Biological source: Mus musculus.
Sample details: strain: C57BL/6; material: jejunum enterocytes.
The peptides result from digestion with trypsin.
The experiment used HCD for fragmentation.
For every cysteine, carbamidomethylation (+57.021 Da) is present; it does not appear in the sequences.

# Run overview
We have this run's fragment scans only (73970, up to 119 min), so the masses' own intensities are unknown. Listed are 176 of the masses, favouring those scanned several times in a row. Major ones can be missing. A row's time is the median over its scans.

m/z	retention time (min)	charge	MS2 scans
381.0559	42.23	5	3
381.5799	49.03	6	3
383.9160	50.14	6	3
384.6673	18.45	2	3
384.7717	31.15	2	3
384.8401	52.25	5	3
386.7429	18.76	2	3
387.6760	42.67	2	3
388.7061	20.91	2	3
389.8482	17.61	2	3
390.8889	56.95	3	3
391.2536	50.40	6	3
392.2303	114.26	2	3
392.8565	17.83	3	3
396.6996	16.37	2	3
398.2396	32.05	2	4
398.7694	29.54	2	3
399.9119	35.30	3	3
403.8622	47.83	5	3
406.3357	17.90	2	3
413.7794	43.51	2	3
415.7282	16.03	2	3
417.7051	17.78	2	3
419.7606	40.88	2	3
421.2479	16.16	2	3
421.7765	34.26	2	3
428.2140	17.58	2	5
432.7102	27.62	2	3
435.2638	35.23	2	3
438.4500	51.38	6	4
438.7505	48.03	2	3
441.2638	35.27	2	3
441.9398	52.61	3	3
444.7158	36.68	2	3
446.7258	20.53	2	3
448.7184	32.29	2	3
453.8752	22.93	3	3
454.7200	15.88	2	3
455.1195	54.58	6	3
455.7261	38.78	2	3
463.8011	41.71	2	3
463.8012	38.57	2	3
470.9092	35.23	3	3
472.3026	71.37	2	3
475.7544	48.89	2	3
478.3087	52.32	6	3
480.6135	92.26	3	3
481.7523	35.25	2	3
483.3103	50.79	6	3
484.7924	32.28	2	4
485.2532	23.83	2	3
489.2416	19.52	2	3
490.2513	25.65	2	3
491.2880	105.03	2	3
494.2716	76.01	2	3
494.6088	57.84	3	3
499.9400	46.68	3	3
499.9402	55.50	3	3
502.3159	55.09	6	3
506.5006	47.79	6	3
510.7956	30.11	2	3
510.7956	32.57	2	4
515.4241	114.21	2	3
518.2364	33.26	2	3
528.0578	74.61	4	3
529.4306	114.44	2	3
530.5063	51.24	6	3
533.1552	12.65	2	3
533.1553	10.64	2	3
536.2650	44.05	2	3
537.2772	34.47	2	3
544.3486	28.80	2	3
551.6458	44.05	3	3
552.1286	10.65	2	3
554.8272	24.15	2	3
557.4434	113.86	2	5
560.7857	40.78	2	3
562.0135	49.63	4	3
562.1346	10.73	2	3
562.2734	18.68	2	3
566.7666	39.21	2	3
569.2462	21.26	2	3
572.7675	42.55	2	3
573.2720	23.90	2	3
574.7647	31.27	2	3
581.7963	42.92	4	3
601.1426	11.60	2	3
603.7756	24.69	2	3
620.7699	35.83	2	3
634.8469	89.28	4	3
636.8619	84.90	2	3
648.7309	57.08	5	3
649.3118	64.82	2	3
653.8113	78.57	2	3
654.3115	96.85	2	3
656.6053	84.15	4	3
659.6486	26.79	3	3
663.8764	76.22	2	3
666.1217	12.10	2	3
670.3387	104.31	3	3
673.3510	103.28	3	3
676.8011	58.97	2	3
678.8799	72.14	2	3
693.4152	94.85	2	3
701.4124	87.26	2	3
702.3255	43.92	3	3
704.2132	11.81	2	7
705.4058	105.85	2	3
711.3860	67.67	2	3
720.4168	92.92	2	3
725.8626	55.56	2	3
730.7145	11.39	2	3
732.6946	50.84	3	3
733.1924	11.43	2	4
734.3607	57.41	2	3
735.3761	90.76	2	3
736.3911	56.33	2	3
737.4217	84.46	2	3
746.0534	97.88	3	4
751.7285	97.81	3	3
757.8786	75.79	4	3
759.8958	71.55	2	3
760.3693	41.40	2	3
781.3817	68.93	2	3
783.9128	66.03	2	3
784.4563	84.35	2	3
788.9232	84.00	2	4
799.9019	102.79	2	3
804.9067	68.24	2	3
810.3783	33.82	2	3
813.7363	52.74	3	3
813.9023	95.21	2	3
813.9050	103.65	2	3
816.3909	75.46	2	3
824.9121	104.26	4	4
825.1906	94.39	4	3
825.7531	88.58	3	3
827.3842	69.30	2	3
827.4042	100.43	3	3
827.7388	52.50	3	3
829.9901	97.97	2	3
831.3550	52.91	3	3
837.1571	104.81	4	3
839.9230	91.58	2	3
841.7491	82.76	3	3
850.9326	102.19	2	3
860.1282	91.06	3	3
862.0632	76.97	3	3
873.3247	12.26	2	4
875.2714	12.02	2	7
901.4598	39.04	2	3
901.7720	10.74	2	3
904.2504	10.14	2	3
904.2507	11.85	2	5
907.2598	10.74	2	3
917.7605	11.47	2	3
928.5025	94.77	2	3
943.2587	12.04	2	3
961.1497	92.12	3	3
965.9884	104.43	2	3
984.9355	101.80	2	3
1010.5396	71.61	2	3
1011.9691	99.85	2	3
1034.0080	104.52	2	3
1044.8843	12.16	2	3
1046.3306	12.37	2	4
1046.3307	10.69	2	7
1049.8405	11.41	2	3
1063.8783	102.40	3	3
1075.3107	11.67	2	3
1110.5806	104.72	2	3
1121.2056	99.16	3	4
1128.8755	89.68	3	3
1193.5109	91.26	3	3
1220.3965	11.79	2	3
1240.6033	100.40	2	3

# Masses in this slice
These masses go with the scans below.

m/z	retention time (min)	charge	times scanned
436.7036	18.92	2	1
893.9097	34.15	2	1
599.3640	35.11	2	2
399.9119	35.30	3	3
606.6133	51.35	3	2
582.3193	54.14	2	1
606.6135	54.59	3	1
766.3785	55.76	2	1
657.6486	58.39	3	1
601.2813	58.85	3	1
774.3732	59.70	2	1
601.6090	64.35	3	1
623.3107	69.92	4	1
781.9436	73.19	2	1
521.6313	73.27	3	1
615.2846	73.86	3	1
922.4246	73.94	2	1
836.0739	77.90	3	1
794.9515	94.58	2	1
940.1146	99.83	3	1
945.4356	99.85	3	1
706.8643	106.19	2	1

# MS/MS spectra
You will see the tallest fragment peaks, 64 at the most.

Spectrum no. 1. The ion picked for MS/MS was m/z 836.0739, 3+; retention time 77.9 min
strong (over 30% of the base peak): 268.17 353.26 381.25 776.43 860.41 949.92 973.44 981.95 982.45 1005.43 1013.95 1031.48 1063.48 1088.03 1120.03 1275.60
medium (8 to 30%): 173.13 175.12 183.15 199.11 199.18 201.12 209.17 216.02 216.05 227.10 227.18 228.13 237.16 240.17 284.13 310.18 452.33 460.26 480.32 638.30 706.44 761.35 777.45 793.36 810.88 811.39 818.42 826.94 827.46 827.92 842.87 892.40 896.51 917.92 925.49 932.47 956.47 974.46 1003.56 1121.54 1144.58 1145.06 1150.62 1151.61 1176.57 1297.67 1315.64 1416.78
Hits:
1. GPLLVQDVVFTDEM(+15.99)AH(+15.99)FDRER [35%]
2. something unlisted [65%]
Labelled peaks:
y1+: 175.12
a3+: 240.17
b3+: 268.17
a4+: 353.26
b4+: 381.25
a5+: 452.33
y3+: 460.26
b5+: 480.32
y13-CH4SO++: 810.88
y13++: 842.87
y14-CH4SO++: 860.41
y14++: 892.40
y15-CH4SO++: 917.92
y15++: 949.92
y16-CH4SO++: 981.95
y16-CH4SO++ 13C: 982.45
y16-NH3++: 1005.43
y16++: 1013.95
y17-CH4SO++: 1031.48
y17++: 1063.48
y18-CH4SO++: 1088.03
y18++: 1120.03
y19++: 1176.57

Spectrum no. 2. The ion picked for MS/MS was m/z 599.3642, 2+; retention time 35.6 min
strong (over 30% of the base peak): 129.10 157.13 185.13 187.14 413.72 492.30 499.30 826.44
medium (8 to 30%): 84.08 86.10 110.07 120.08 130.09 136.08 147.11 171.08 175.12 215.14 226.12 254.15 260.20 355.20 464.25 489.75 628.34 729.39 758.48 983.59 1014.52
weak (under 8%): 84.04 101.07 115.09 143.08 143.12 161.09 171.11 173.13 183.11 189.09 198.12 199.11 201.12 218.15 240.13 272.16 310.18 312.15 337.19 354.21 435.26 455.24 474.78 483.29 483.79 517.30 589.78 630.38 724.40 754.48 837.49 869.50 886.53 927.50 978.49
Hits:
1. TLPQKIQELK [99%]
Labelled peaks:
E-H2O immonium: 84.04
K-NH3 immonium: 84.08
L/I immonium: 86.10
Q immonium: 101.07
y1-H2O+: 129.10
y1-NH3+: 130.09
y1+: 147.11
a2+: 187.14
int. PQ-CO: 198.12
b2+: 215.14
int. PQ: 226.12
y2+: 260.20
int. PQK: 354.21
y7-NH3++: 435.26
y8-H2O++: 483.29
y8-NH3++: 483.79
y8++: 492.30
y4+: 517.30
y5+: 630.38
int. PQKIQE: 724.40
y6+: 758.48
y7-NH3+: 869.50
y7+: 886.53
y8+: 983.59
Apparently also in the isolation window: ALSTPTEPVQR (2+), giving y1+ 175.12, b2+ 185.13, b3+ 272.16, y4+ 499.30, y5+ 628.34, y6+ 729.39, y7+ 826.44, y9+ 1014.52

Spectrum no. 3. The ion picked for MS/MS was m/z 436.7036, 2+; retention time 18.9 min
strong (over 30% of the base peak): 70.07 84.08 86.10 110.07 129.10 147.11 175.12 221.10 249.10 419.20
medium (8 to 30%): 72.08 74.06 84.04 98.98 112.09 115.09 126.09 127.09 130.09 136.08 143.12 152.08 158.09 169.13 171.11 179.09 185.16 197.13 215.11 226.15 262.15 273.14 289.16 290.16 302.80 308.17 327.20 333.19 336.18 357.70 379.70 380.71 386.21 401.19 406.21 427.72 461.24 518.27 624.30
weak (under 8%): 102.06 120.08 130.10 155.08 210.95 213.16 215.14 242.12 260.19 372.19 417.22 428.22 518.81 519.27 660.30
Hits:
1. (-17.03)-QHYQASR [99%]
Labelled peaks:
a1+: 84.04
H immonium: 110.07
R-NH3 immonium: 112.09
Y immonium: 136.08
y1-NH3+: 158.09
y1+: 175.12
a2+: 221.10
b2+: 249.10
y2+: 262.15
y3+: 333.19
y6-H2O++: 372.19
y4+: 461.24
y5+: 624.30

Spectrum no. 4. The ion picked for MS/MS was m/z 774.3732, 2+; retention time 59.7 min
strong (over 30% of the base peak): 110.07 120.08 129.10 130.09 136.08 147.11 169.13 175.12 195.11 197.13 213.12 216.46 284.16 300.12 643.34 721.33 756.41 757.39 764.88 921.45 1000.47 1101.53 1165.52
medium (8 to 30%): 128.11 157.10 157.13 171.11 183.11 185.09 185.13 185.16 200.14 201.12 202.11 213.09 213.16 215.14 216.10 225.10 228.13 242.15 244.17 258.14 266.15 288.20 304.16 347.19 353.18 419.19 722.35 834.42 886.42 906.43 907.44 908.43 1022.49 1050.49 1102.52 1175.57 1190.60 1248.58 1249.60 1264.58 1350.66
Hits:
1. (+42.01)-LGAVDESLSEETQK [70%]
2. something unlisted [30%]
Labelled peaks:
a1+: 128.11
y1-H2O+: 129.10
y1-NH3+: 130.09
y1+: 147.11
a2+: 185.13
b2-H2O+: 195.11
b2+: 213.12
int. GAV: 228.13
y2-NH3+: 258.14
b3-H2O+: 266.15
b3+: 284.16
y6+: 721.33
y7+: 834.42
y8+: 921.45
y9+: 1050.49
y10+: 1165.52
y11+: 1264.58

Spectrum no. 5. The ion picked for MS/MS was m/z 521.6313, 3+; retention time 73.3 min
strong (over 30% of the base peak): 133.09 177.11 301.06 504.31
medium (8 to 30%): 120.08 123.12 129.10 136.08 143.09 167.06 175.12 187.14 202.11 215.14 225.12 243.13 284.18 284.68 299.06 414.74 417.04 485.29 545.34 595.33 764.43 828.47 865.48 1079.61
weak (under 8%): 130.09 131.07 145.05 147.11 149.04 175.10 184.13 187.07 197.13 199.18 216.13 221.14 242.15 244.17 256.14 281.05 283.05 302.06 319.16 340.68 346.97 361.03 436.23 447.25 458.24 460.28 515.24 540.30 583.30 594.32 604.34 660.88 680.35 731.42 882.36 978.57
Hits:
1. IEIQTLTGLFKGDK [99%]
Labelled peaks:
F immonium: 120.08
y1-H2O+: 129.10
y1-NH3+: 130.09
y1+: 147.11
a2+: 215.14
b2-H2O+: 225.12
b2+: 243.13
y3+: 319.16
y4+: 447.25
y10++: 540.30
y5+: 594.32
y11-H2O++: 595.33
y11++: 604.34
y12++: 660.88
y7+: 764.43
y8+: 865.48
y9+: 978.57
y10+: 1079.61

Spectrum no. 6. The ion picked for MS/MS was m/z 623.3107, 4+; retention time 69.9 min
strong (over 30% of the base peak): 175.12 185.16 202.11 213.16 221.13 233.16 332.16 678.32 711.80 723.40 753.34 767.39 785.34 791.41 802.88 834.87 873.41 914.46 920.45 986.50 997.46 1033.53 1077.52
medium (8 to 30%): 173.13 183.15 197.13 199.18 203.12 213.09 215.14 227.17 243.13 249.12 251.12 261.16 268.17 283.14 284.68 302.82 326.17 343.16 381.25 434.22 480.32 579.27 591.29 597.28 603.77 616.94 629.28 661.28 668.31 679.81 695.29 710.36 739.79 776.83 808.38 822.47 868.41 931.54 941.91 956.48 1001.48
Hits:
1. GPLLVQDVVFTDEM(+15.99)AHFDRER [99%]
Labelled peaks:
y1+: 175.12
b3+: 268.17
b4+: 381.25
b5+: 480.32
y9++: 603.77
y10-CH4SO++: 629.28
y10++: 661.28
y11-CH4SO++: 679.81
y11++: 711.80
b7+: 723.40
y12-CH4SO++: 753.34
y12-NH3++: 776.83
y12++: 785.34
y13-CH4SO++: 802.88
b8+: 822.47
y13++: 834.87
y15++: 941.91
Apparently also in the isolation window: LVLELSGEMVR (2+), giving b2+ 213.16, y5+ 591.29, y6+ 678.32, y7+ 791.41, y8+ 920.45, y9+ 1033.53

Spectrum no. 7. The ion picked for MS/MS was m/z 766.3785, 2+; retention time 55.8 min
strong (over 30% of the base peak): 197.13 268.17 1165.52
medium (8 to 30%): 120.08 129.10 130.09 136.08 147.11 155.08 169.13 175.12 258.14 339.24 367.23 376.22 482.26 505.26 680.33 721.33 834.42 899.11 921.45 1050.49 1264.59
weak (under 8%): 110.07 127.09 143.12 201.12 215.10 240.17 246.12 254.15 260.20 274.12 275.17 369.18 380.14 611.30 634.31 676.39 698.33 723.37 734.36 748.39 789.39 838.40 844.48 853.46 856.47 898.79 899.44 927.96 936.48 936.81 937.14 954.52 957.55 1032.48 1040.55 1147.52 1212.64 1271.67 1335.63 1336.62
Hits:
1. (+26.02)-LGAVDESLSEETQK [90%]
Labelled peaks:
y1-H2O+: 129.10
y1-NH3+: 130.09
y1+: 147.11
a2+: 169.13
b2+: 197.13
int. SL: 201.12
int. VD: 215.10
a3+: 240.17
y2-NH3+: 258.14
b3+: 268.17
y2+: 275.17
a4+: 339.24
b4+: 367.23
y3+: 376.22
b5+: 482.26
y4+: 505.26
b6+: 611.30
y5+: 634.31
b7-H2O+: 680.33
b7+: 698.33
y6+: 721.33
y7+: 834.42
y8+: 921.45
y9-H2O+: 1032.48
y9+: 1050.49
y10-H2O+: 1147.52
y10+: 1165.52
y11+: 1264.59
y12+: 1335.63

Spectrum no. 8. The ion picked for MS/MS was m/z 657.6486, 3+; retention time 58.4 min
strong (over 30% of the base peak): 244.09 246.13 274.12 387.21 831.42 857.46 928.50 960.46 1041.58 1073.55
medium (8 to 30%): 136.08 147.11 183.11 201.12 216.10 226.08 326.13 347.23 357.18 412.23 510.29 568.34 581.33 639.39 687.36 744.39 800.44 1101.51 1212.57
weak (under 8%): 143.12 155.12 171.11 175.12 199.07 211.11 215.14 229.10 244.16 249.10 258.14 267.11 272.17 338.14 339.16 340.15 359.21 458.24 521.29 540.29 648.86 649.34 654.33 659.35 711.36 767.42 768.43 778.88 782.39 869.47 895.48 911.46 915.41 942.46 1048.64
Hits:
1. EVDAGGDLISVSHLNDSDK [60%]
2. something unlisted [40%]
Labelled peaks:
y1+: 147.11
a2+: 201.12
b2-H2O+: 211.11
b3-H2O+: 326.13
y15++: 778.88
y8+: 915.41
y10+: 1101.51

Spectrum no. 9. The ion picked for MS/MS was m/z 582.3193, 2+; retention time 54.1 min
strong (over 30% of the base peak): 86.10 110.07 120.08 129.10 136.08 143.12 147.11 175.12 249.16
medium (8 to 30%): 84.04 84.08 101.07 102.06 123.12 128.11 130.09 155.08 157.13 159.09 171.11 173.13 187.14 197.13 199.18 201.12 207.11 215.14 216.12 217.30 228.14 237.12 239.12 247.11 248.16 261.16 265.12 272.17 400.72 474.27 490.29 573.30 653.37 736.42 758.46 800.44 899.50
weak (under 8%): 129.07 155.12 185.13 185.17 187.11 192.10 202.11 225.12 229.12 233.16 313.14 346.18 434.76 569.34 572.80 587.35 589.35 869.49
Hits:
1. AVEQFVLETK [99%]
Labelled peaks:
E-H2O immonium: 84.04
K-NH3 immonium: 84.08
L/I immonium: 86.10
Q immonium: 101.07
E immonium: 102.06
F immonium: 120.08
y1-H2O+: 129.10
y1-NH3+: 130.09
a2+: 143.12
y1+: 147.11
b2+: 171.11
y2+: 248.16
y4+: 490.29
y5+: 589.35
y6+: 736.42

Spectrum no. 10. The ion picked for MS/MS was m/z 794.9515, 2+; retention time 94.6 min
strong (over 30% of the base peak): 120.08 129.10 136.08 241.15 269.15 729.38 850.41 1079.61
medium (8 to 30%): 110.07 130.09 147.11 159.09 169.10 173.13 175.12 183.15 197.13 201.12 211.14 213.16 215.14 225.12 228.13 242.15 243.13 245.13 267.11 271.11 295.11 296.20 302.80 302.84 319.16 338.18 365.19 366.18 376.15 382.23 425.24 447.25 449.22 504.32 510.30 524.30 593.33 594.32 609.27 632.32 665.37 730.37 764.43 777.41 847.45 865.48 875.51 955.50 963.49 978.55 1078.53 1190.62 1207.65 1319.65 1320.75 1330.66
Relative to scan 5, the neutral mass is about 26.02 Da heavier. Shared peaks include scan 5's y1+, y3+, y4+, y5+, y7+, y8+, y9+ and y10+. Shifted by that mass: scan 5's b2+ to 269.15.
Hits:
1. (+26.02)-IEIQTLTGLFKGDK [85%]
2. something unlisted [15%]
Labelled peaks:
F immonium: 120.08
y1-H2O+: 129.10
y1-NH3+: 130.09
y1+: 147.11
a2+: 241.15
b2+: 269.15
y3+: 319.16
b3+: 382.23
y4+: 447.25
b4+: 510.30
b5-H2O+: 593.33
y5+: 594.32
y7+: 764.43
y8+: 865.48
y9+: 978.55
y10+: 1079.61
y11+: 1207.65
y12+: 1320.75

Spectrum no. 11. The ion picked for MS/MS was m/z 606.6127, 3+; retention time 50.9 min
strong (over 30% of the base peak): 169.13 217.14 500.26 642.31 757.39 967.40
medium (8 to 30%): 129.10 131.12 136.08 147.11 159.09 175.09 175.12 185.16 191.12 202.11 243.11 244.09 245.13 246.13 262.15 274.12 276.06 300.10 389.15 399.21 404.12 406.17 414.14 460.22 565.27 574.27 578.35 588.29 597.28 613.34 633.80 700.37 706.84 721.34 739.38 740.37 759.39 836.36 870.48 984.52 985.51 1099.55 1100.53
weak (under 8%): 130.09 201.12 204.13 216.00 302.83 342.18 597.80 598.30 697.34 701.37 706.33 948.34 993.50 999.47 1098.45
Hits:
1. ICDQW(+15.99)DNLGSLTHSR [75%]
2. something unlisted [25%]
Labelled peaks:
W immonium: 159.09
y1+: 175.12
int. SL: 201.12
int. DQ: 244.09
a2+: 246.13
y2+: 262.15
b2+: 274.12
int. CD: 276.06
y6-NH3++: 342.18
b3+: 389.15
y3+: 399.21
int. CDQ: 404.12
y4+: 500.26
y5+: 613.34
y11-H2O++: 642.31
y6+: 700.37
y12-NH3++: 706.84
y7-H2O+: 739.38
y7-NH3+: 740.37
y7+: 757.39
y8+: 870.48
b7+: 948.34
y9+: 984.52
y10+: 1099.55

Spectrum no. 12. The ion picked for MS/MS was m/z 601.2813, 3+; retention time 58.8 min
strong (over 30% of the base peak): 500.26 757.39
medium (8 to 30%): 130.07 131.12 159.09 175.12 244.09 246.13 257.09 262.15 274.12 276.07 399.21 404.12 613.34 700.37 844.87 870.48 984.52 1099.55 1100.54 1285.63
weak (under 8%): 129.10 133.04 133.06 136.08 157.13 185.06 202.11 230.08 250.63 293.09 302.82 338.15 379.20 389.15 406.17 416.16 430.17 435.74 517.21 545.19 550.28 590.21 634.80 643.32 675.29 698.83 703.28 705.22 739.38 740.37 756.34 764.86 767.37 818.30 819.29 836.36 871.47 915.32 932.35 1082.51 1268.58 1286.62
Hits:
1. ICDQWDNLGSLTHSR [99%]
Labelled peaks:
C(cam) immonium: 133.04
W immonium: 159.09
y1+: 175.12
int. DN: 230.08
int. DQ: 244.09
a2+: 246.13
y4++: 250.63
y2+: 262.15
b2+: 274.12
int. CD: 276.07
y7++: 379.20
b3+: 389.15
y3+: 399.21
int. CDQ: 404.12
int. WDN: 416.16
int. DQW: 430.17
y8++: 435.74
y4+: 500.26
b4+: 517.21
y10++: 550.28
y5+: 613.34
y11-NH3++: 634.80
y11++: 643.32
a5+: 675.29
y12-NH3++: 698.83
y6+: 700.37
b5+: 703.28
y7-H2O+: 739.38
y13-NH3++: 756.34
y7+: 757.39
y13++: 764.86
b6+: 818.30
y14-NH3++: 836.36
y14++: 844.87
y8+: 870.48
b7-NH3+: 915.32
b7+: 932.35
y9+: 984.52
y10-NH3+: 1082.51
y10+: 1099.55
y11+: 1285.63

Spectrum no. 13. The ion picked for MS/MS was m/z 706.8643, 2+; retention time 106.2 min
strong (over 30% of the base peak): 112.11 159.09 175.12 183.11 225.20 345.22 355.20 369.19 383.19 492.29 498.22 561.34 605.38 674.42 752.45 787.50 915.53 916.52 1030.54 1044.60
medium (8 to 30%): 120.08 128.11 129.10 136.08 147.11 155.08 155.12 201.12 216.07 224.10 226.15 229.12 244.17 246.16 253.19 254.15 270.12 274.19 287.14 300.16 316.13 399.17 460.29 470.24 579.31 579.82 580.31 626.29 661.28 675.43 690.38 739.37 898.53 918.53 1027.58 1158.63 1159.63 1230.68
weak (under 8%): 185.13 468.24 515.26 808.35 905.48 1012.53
Hits:
1. (-17.03)-QSALDYFLFAVR [99%]
Labelled peaks:
F immonium: 120.08
Y immonium: 136.08
y1+: 175.12
y2+: 274.19
int. ALD: 300.16
y3+: 345.22
a4+: 355.20
b4+: 383.19
y4+: 492.29
b5+: 498.22
y5+: 605.38
b6+: 661.28
y6+: 752.45
b7+: 808.35
y8-H2O+: 1012.53
y8+: 1030.54

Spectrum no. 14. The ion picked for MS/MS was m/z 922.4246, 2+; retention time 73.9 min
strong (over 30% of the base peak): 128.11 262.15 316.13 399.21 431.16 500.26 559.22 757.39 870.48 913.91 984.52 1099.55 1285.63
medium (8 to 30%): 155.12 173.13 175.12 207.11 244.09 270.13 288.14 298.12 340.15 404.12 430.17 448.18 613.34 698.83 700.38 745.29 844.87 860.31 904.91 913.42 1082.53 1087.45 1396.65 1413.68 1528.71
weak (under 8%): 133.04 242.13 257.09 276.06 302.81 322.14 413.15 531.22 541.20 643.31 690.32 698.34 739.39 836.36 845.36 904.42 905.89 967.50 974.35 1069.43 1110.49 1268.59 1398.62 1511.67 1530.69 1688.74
Compared with scan 12, this peptide measures about 42.01 Da heavier. Shared peaks include that scan's y6+, y7+, y8+, y9+, y10+, y11+, y11++ and y14++. Moved by the same mass: that scan's b2+ to 316.13, b3+ to 431.16, b4+ to 559.22, b5+ to 745.29.
Hits:
1. (+42.01)-ICDQWDNLGSLTHSR [85%]
2. something unlisted [15%]
Labelled peaks:
a1+: 128.11
C(cam) immonium: 133.04
y1+: 175.12
int. DQ: 244.09
y2+: 262.15
int. CD: 276.06
a2+: 288.14
b2-H2O+: 298.12
b2+: 316.13
y3+: 399.21
int. CDQ: 404.12
b3-H2O+: 413.15
int. DQW: 430.17
b3+: 431.16
y4+: 500.26
a4+: 531.22
b4-H2O+: 541.20
b4+: 559.22
y5+: 613.34
y11++: 643.31
y12-H2O++: 698.34
y12-NH3++: 698.83
y6+: 700.38
y7-H2O+: 739.39
b5+: 745.29
y7+: 757.39
y14-NH3++: 836.36
y14++: 844.87
y8+: 870.48
p-H2O++: 913.42
p-NH3++: 913.91
y9+: 984.52
b8-H2O+: 1069.43
b8+: 1087.45
y10+: 1099.55
y11-NH3+: 1268.59
y11+: 1285.63
y12-NH3+: 1396.65
y12+: 1413.68
y13+: 1528.71
y14+: 1688.74

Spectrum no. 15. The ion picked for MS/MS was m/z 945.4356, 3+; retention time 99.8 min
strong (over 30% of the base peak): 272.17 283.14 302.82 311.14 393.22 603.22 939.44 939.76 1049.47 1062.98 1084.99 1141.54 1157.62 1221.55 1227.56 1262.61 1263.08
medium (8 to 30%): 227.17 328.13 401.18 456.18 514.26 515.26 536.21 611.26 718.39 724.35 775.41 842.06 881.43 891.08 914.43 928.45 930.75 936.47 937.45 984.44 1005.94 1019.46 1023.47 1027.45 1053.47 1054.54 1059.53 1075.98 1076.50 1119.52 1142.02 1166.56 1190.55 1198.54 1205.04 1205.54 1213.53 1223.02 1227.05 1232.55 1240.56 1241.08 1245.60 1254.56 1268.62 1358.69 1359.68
Hits: unidentified

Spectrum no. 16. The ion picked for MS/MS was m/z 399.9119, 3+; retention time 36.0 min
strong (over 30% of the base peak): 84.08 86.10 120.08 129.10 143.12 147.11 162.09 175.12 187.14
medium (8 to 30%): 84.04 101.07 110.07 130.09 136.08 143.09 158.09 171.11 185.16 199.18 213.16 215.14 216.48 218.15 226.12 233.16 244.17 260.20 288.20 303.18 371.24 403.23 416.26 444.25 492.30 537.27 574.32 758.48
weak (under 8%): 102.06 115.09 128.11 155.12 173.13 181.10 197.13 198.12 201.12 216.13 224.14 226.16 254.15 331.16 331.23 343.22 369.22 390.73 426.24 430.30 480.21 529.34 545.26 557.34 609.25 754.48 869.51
The same neutral mass as scan 2, at another charge and at about the same time. Shared peaks include scan 2's b2+, y1+, y2+, y6+ and y8++.
Hits:
1. TLPQKIQELK [85%]
2. LSKDPNIVIAK [5%]
More than one peptide fits the precursor and some of the fragments.
Labelled peaks for the leading candidate:
E-H2O immonium: 84.04
K-NH3 immonium: 84.08
L/I immonium: 86.10
Q immonium: 101.07
E immonium: 102.06
y1-H2O+: 129.10
y1-NH3+: 130.09
y1+: 147.11
a2+: 187.14
b2-H2O+: 197.13
b2+: 215.14
y2+: 260.20
y8++: 492.30
y6+: 758.48
y7-NH3+: 869.51

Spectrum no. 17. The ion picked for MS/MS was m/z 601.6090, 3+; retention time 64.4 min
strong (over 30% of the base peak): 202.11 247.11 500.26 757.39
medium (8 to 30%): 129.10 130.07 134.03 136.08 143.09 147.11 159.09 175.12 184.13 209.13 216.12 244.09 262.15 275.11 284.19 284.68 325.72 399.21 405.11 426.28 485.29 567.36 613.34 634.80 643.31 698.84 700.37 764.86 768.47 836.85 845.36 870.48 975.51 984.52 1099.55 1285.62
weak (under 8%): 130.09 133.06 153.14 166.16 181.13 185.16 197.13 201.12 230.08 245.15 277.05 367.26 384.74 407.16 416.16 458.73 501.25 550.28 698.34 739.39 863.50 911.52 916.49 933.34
Hits: none found

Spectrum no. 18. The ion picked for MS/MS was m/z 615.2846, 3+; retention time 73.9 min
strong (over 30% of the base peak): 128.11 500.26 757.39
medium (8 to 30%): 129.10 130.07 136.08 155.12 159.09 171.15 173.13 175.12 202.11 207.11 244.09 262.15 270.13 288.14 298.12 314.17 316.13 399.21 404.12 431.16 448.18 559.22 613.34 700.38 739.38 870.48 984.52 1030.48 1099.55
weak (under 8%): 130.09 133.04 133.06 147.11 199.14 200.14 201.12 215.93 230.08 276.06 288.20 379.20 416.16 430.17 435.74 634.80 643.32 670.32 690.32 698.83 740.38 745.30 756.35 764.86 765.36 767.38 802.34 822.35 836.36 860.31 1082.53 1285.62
The same neutral mass as scan 14, at another charge and at about the same time. Recurring here: scan 14's y5+, y6+, y7+, y8+, y9+, y10+, y11+ and y11++.
Hits:
1. (+42.01)-ICDQWDNLGSLTHSR [90%]
Labelled peaks:
a1+: 128.11
C(cam) immonium: 133.04
W immonium: 159.09
int. SL-CO: 173.13
y1+: 175.12
int. SL: 201.12
int. DN: 230.08
int. DQ: 244.09
y2+: 262.15
int. CD: 276.06
a2+: 288.14
b2-H2O+: 298.12
b2+: 316.13
y7++: 379.20
y3+: 399.21
int. CDQ: 404.12
int. WDN: 416.16
int. DQW: 430.17
b3+: 431.16
y8++: 435.74
y4+: 500.26
b4+: 559.22
y5+: 613.34
y11-NH3++: 634.80
y11++: 643.32
y12-NH3++: 698.83
y6+: 700.38
y7-H2O+: 739.38
b5+: 745.30
y13-NH3++: 756.35
y7+: 757.39
y13++: 764.86
y13++ 13C: 765.36
y14-NH3++: 836.36
y8+: 870.48
y9+: 984.52
y10+: 1099.55
y11+: 1285.62

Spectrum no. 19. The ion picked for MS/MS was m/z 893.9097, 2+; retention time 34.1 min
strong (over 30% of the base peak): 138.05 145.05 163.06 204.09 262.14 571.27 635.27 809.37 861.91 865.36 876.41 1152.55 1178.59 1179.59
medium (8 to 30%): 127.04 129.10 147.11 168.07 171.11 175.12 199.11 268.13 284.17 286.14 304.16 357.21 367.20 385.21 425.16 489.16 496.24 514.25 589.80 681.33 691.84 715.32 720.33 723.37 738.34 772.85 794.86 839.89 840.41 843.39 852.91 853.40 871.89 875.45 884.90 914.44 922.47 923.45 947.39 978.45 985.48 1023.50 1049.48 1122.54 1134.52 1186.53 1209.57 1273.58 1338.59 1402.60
Hits:
1. TPSVESHALTEPM(+15.99)EDK [99%]
Labelled peaks:
y1-H2O+: 129.10
y1+: 147.11
a2+: 171.11
b2+: 199.11
y2+: 262.14
b3-H2O+: 268.13
b3+: 286.14
a4+: 357.21
b4-H2O+: 367.20
b4+: 385.21
int. PM(+15.99)ED: 489.16
b5-H2O+: 496.24
b5+: 514.25
y5-CH4SO+: 571.27
y5+: 635.27
b7-H2O+: 720.33
b7+: 738.34
y14++: 794.86
b8+: 809.37
y15++: 843.39
p-CH4SO++: 861.91
y7+: 865.36
p-H2O++: 884.90
b9+: 922.47
y8+: 978.45
y9-CH4SO+: 985.48
b10+: 1023.50
y9+: 1049.48
y10-CH4SO+: 1122.54
b11-H2O+: 1134.52
b11+: 1152.55
y10+: 1186.53
y11-CH4SO+: 1209.57
y11+: 1273.58
y12+: 1402.60

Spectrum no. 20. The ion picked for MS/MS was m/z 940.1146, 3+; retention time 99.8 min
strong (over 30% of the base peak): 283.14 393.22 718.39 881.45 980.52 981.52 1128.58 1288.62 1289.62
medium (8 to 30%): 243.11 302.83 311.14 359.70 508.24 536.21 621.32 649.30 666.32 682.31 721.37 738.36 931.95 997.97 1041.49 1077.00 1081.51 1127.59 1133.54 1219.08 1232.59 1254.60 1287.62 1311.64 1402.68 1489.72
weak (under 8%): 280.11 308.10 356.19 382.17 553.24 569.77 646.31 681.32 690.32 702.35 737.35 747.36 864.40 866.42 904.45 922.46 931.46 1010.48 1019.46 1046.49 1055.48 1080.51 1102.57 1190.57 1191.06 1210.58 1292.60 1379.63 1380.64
Hits: none found

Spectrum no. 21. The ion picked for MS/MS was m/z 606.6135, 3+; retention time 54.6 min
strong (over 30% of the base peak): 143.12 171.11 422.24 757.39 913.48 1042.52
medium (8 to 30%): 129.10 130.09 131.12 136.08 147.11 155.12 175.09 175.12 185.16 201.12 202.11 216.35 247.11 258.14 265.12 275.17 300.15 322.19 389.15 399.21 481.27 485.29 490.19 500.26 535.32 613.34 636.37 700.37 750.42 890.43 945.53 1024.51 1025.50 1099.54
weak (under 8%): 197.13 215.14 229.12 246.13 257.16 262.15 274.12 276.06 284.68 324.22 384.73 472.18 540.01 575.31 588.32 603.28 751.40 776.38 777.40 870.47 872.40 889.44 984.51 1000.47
Against scan 12, this peptide measures about 16.00 Da heavier. The peaks in common include that scan's y3+, y4+, y5+, y6+, y7+, y8+, y9+ and y10+.
Hits:
1. ICDQW(+15.99)DNLGSLTHSR [75%]
2. something unlisted [25%]
Labelled peaks:
y1+: 175.12
a2+: 246.13
y2+: 262.15
b2+: 274.12
b3+: 389.15
y3+: 399.21
y4+: 500.26
y5+: 613.34
y6+: 700.37
y7+: 757.39
y8+: 870.47
y9+: 984.51
y10+: 1099.54

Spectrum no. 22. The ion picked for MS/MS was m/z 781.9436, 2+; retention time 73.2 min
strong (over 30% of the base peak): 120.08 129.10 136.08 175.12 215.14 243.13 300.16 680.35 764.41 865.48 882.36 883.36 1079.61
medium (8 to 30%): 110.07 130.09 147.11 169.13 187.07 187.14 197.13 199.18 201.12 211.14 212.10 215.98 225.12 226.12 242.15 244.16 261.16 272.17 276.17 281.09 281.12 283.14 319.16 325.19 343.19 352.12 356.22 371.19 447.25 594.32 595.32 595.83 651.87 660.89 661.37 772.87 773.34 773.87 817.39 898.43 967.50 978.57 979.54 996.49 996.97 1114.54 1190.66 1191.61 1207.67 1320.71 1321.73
Same neutral mass as scan 5, at another charge and at about the same time. Recurring here: that scan's b2+, y1+, y3+, y5+, y8+, y9+ and y10+.
Hits:
1. IEIQTLTGLFKGDK [99%]
Labelled peaks:
F immonium: 120.08
y1-H2O+: 129.10
y1-NH3+: 130.09
y1+: 147.11
a2+: 215.14
b2-H2O+: 225.12
b2+: 243.13
y3+: 319.16
int. IQT-H2O: 325.19
int. IQT: 343.19
b3+: 356.22
int. EIQ: 371.19
y5+: 594.32
y11-NH3++: 595.83
y8+: 865.48
y9+: 978.57
y10+: 1079.61
y11+: 1207.67

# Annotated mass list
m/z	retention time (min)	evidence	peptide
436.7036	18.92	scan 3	(-17.03)-QHYQASR
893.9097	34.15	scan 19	TPSVESHALTEPM(+15.99)EDK
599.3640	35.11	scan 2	TLPQKIQELK
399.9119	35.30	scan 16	TLPQKIQELK
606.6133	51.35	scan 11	ICDQW(+15.99)DNLGSLTHSR (uncertain)
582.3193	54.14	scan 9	AVEQFVLETK
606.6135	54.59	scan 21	ICDQW(+15.99)DNLGSLTHSR (uncertain)
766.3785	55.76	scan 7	(+26.02)-LGAVDESLSEETQK
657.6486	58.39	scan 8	EVDAGGDLISVSHLNDSDK (uncertain)
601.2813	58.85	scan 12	ICDQWDNLGSLTHSR
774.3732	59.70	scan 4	(+42.01)-LGAVDESLSEETQK (uncertain)
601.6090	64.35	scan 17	not assigned
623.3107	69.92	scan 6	GPLLVQDVVFTDEM(+15.99)AHFDRER
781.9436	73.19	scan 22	IEIQTLTGLFKGDK
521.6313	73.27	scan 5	IEIQTLTGLFKGDK
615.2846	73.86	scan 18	(+42.01)-ICDQWDNLGSLTHSR
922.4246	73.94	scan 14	(+42.01)-ICDQWDNLGSLTHSR
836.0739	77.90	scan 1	GPLLVQDVVFTDEM(+15.99)AH(+15.99)FDRER (only a guess)
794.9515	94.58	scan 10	(+26.02)-IEIQTLTGLFKGDK
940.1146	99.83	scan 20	not assigned
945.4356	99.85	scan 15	not assigned
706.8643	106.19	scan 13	(-17.03)-QSALDYFLFAVR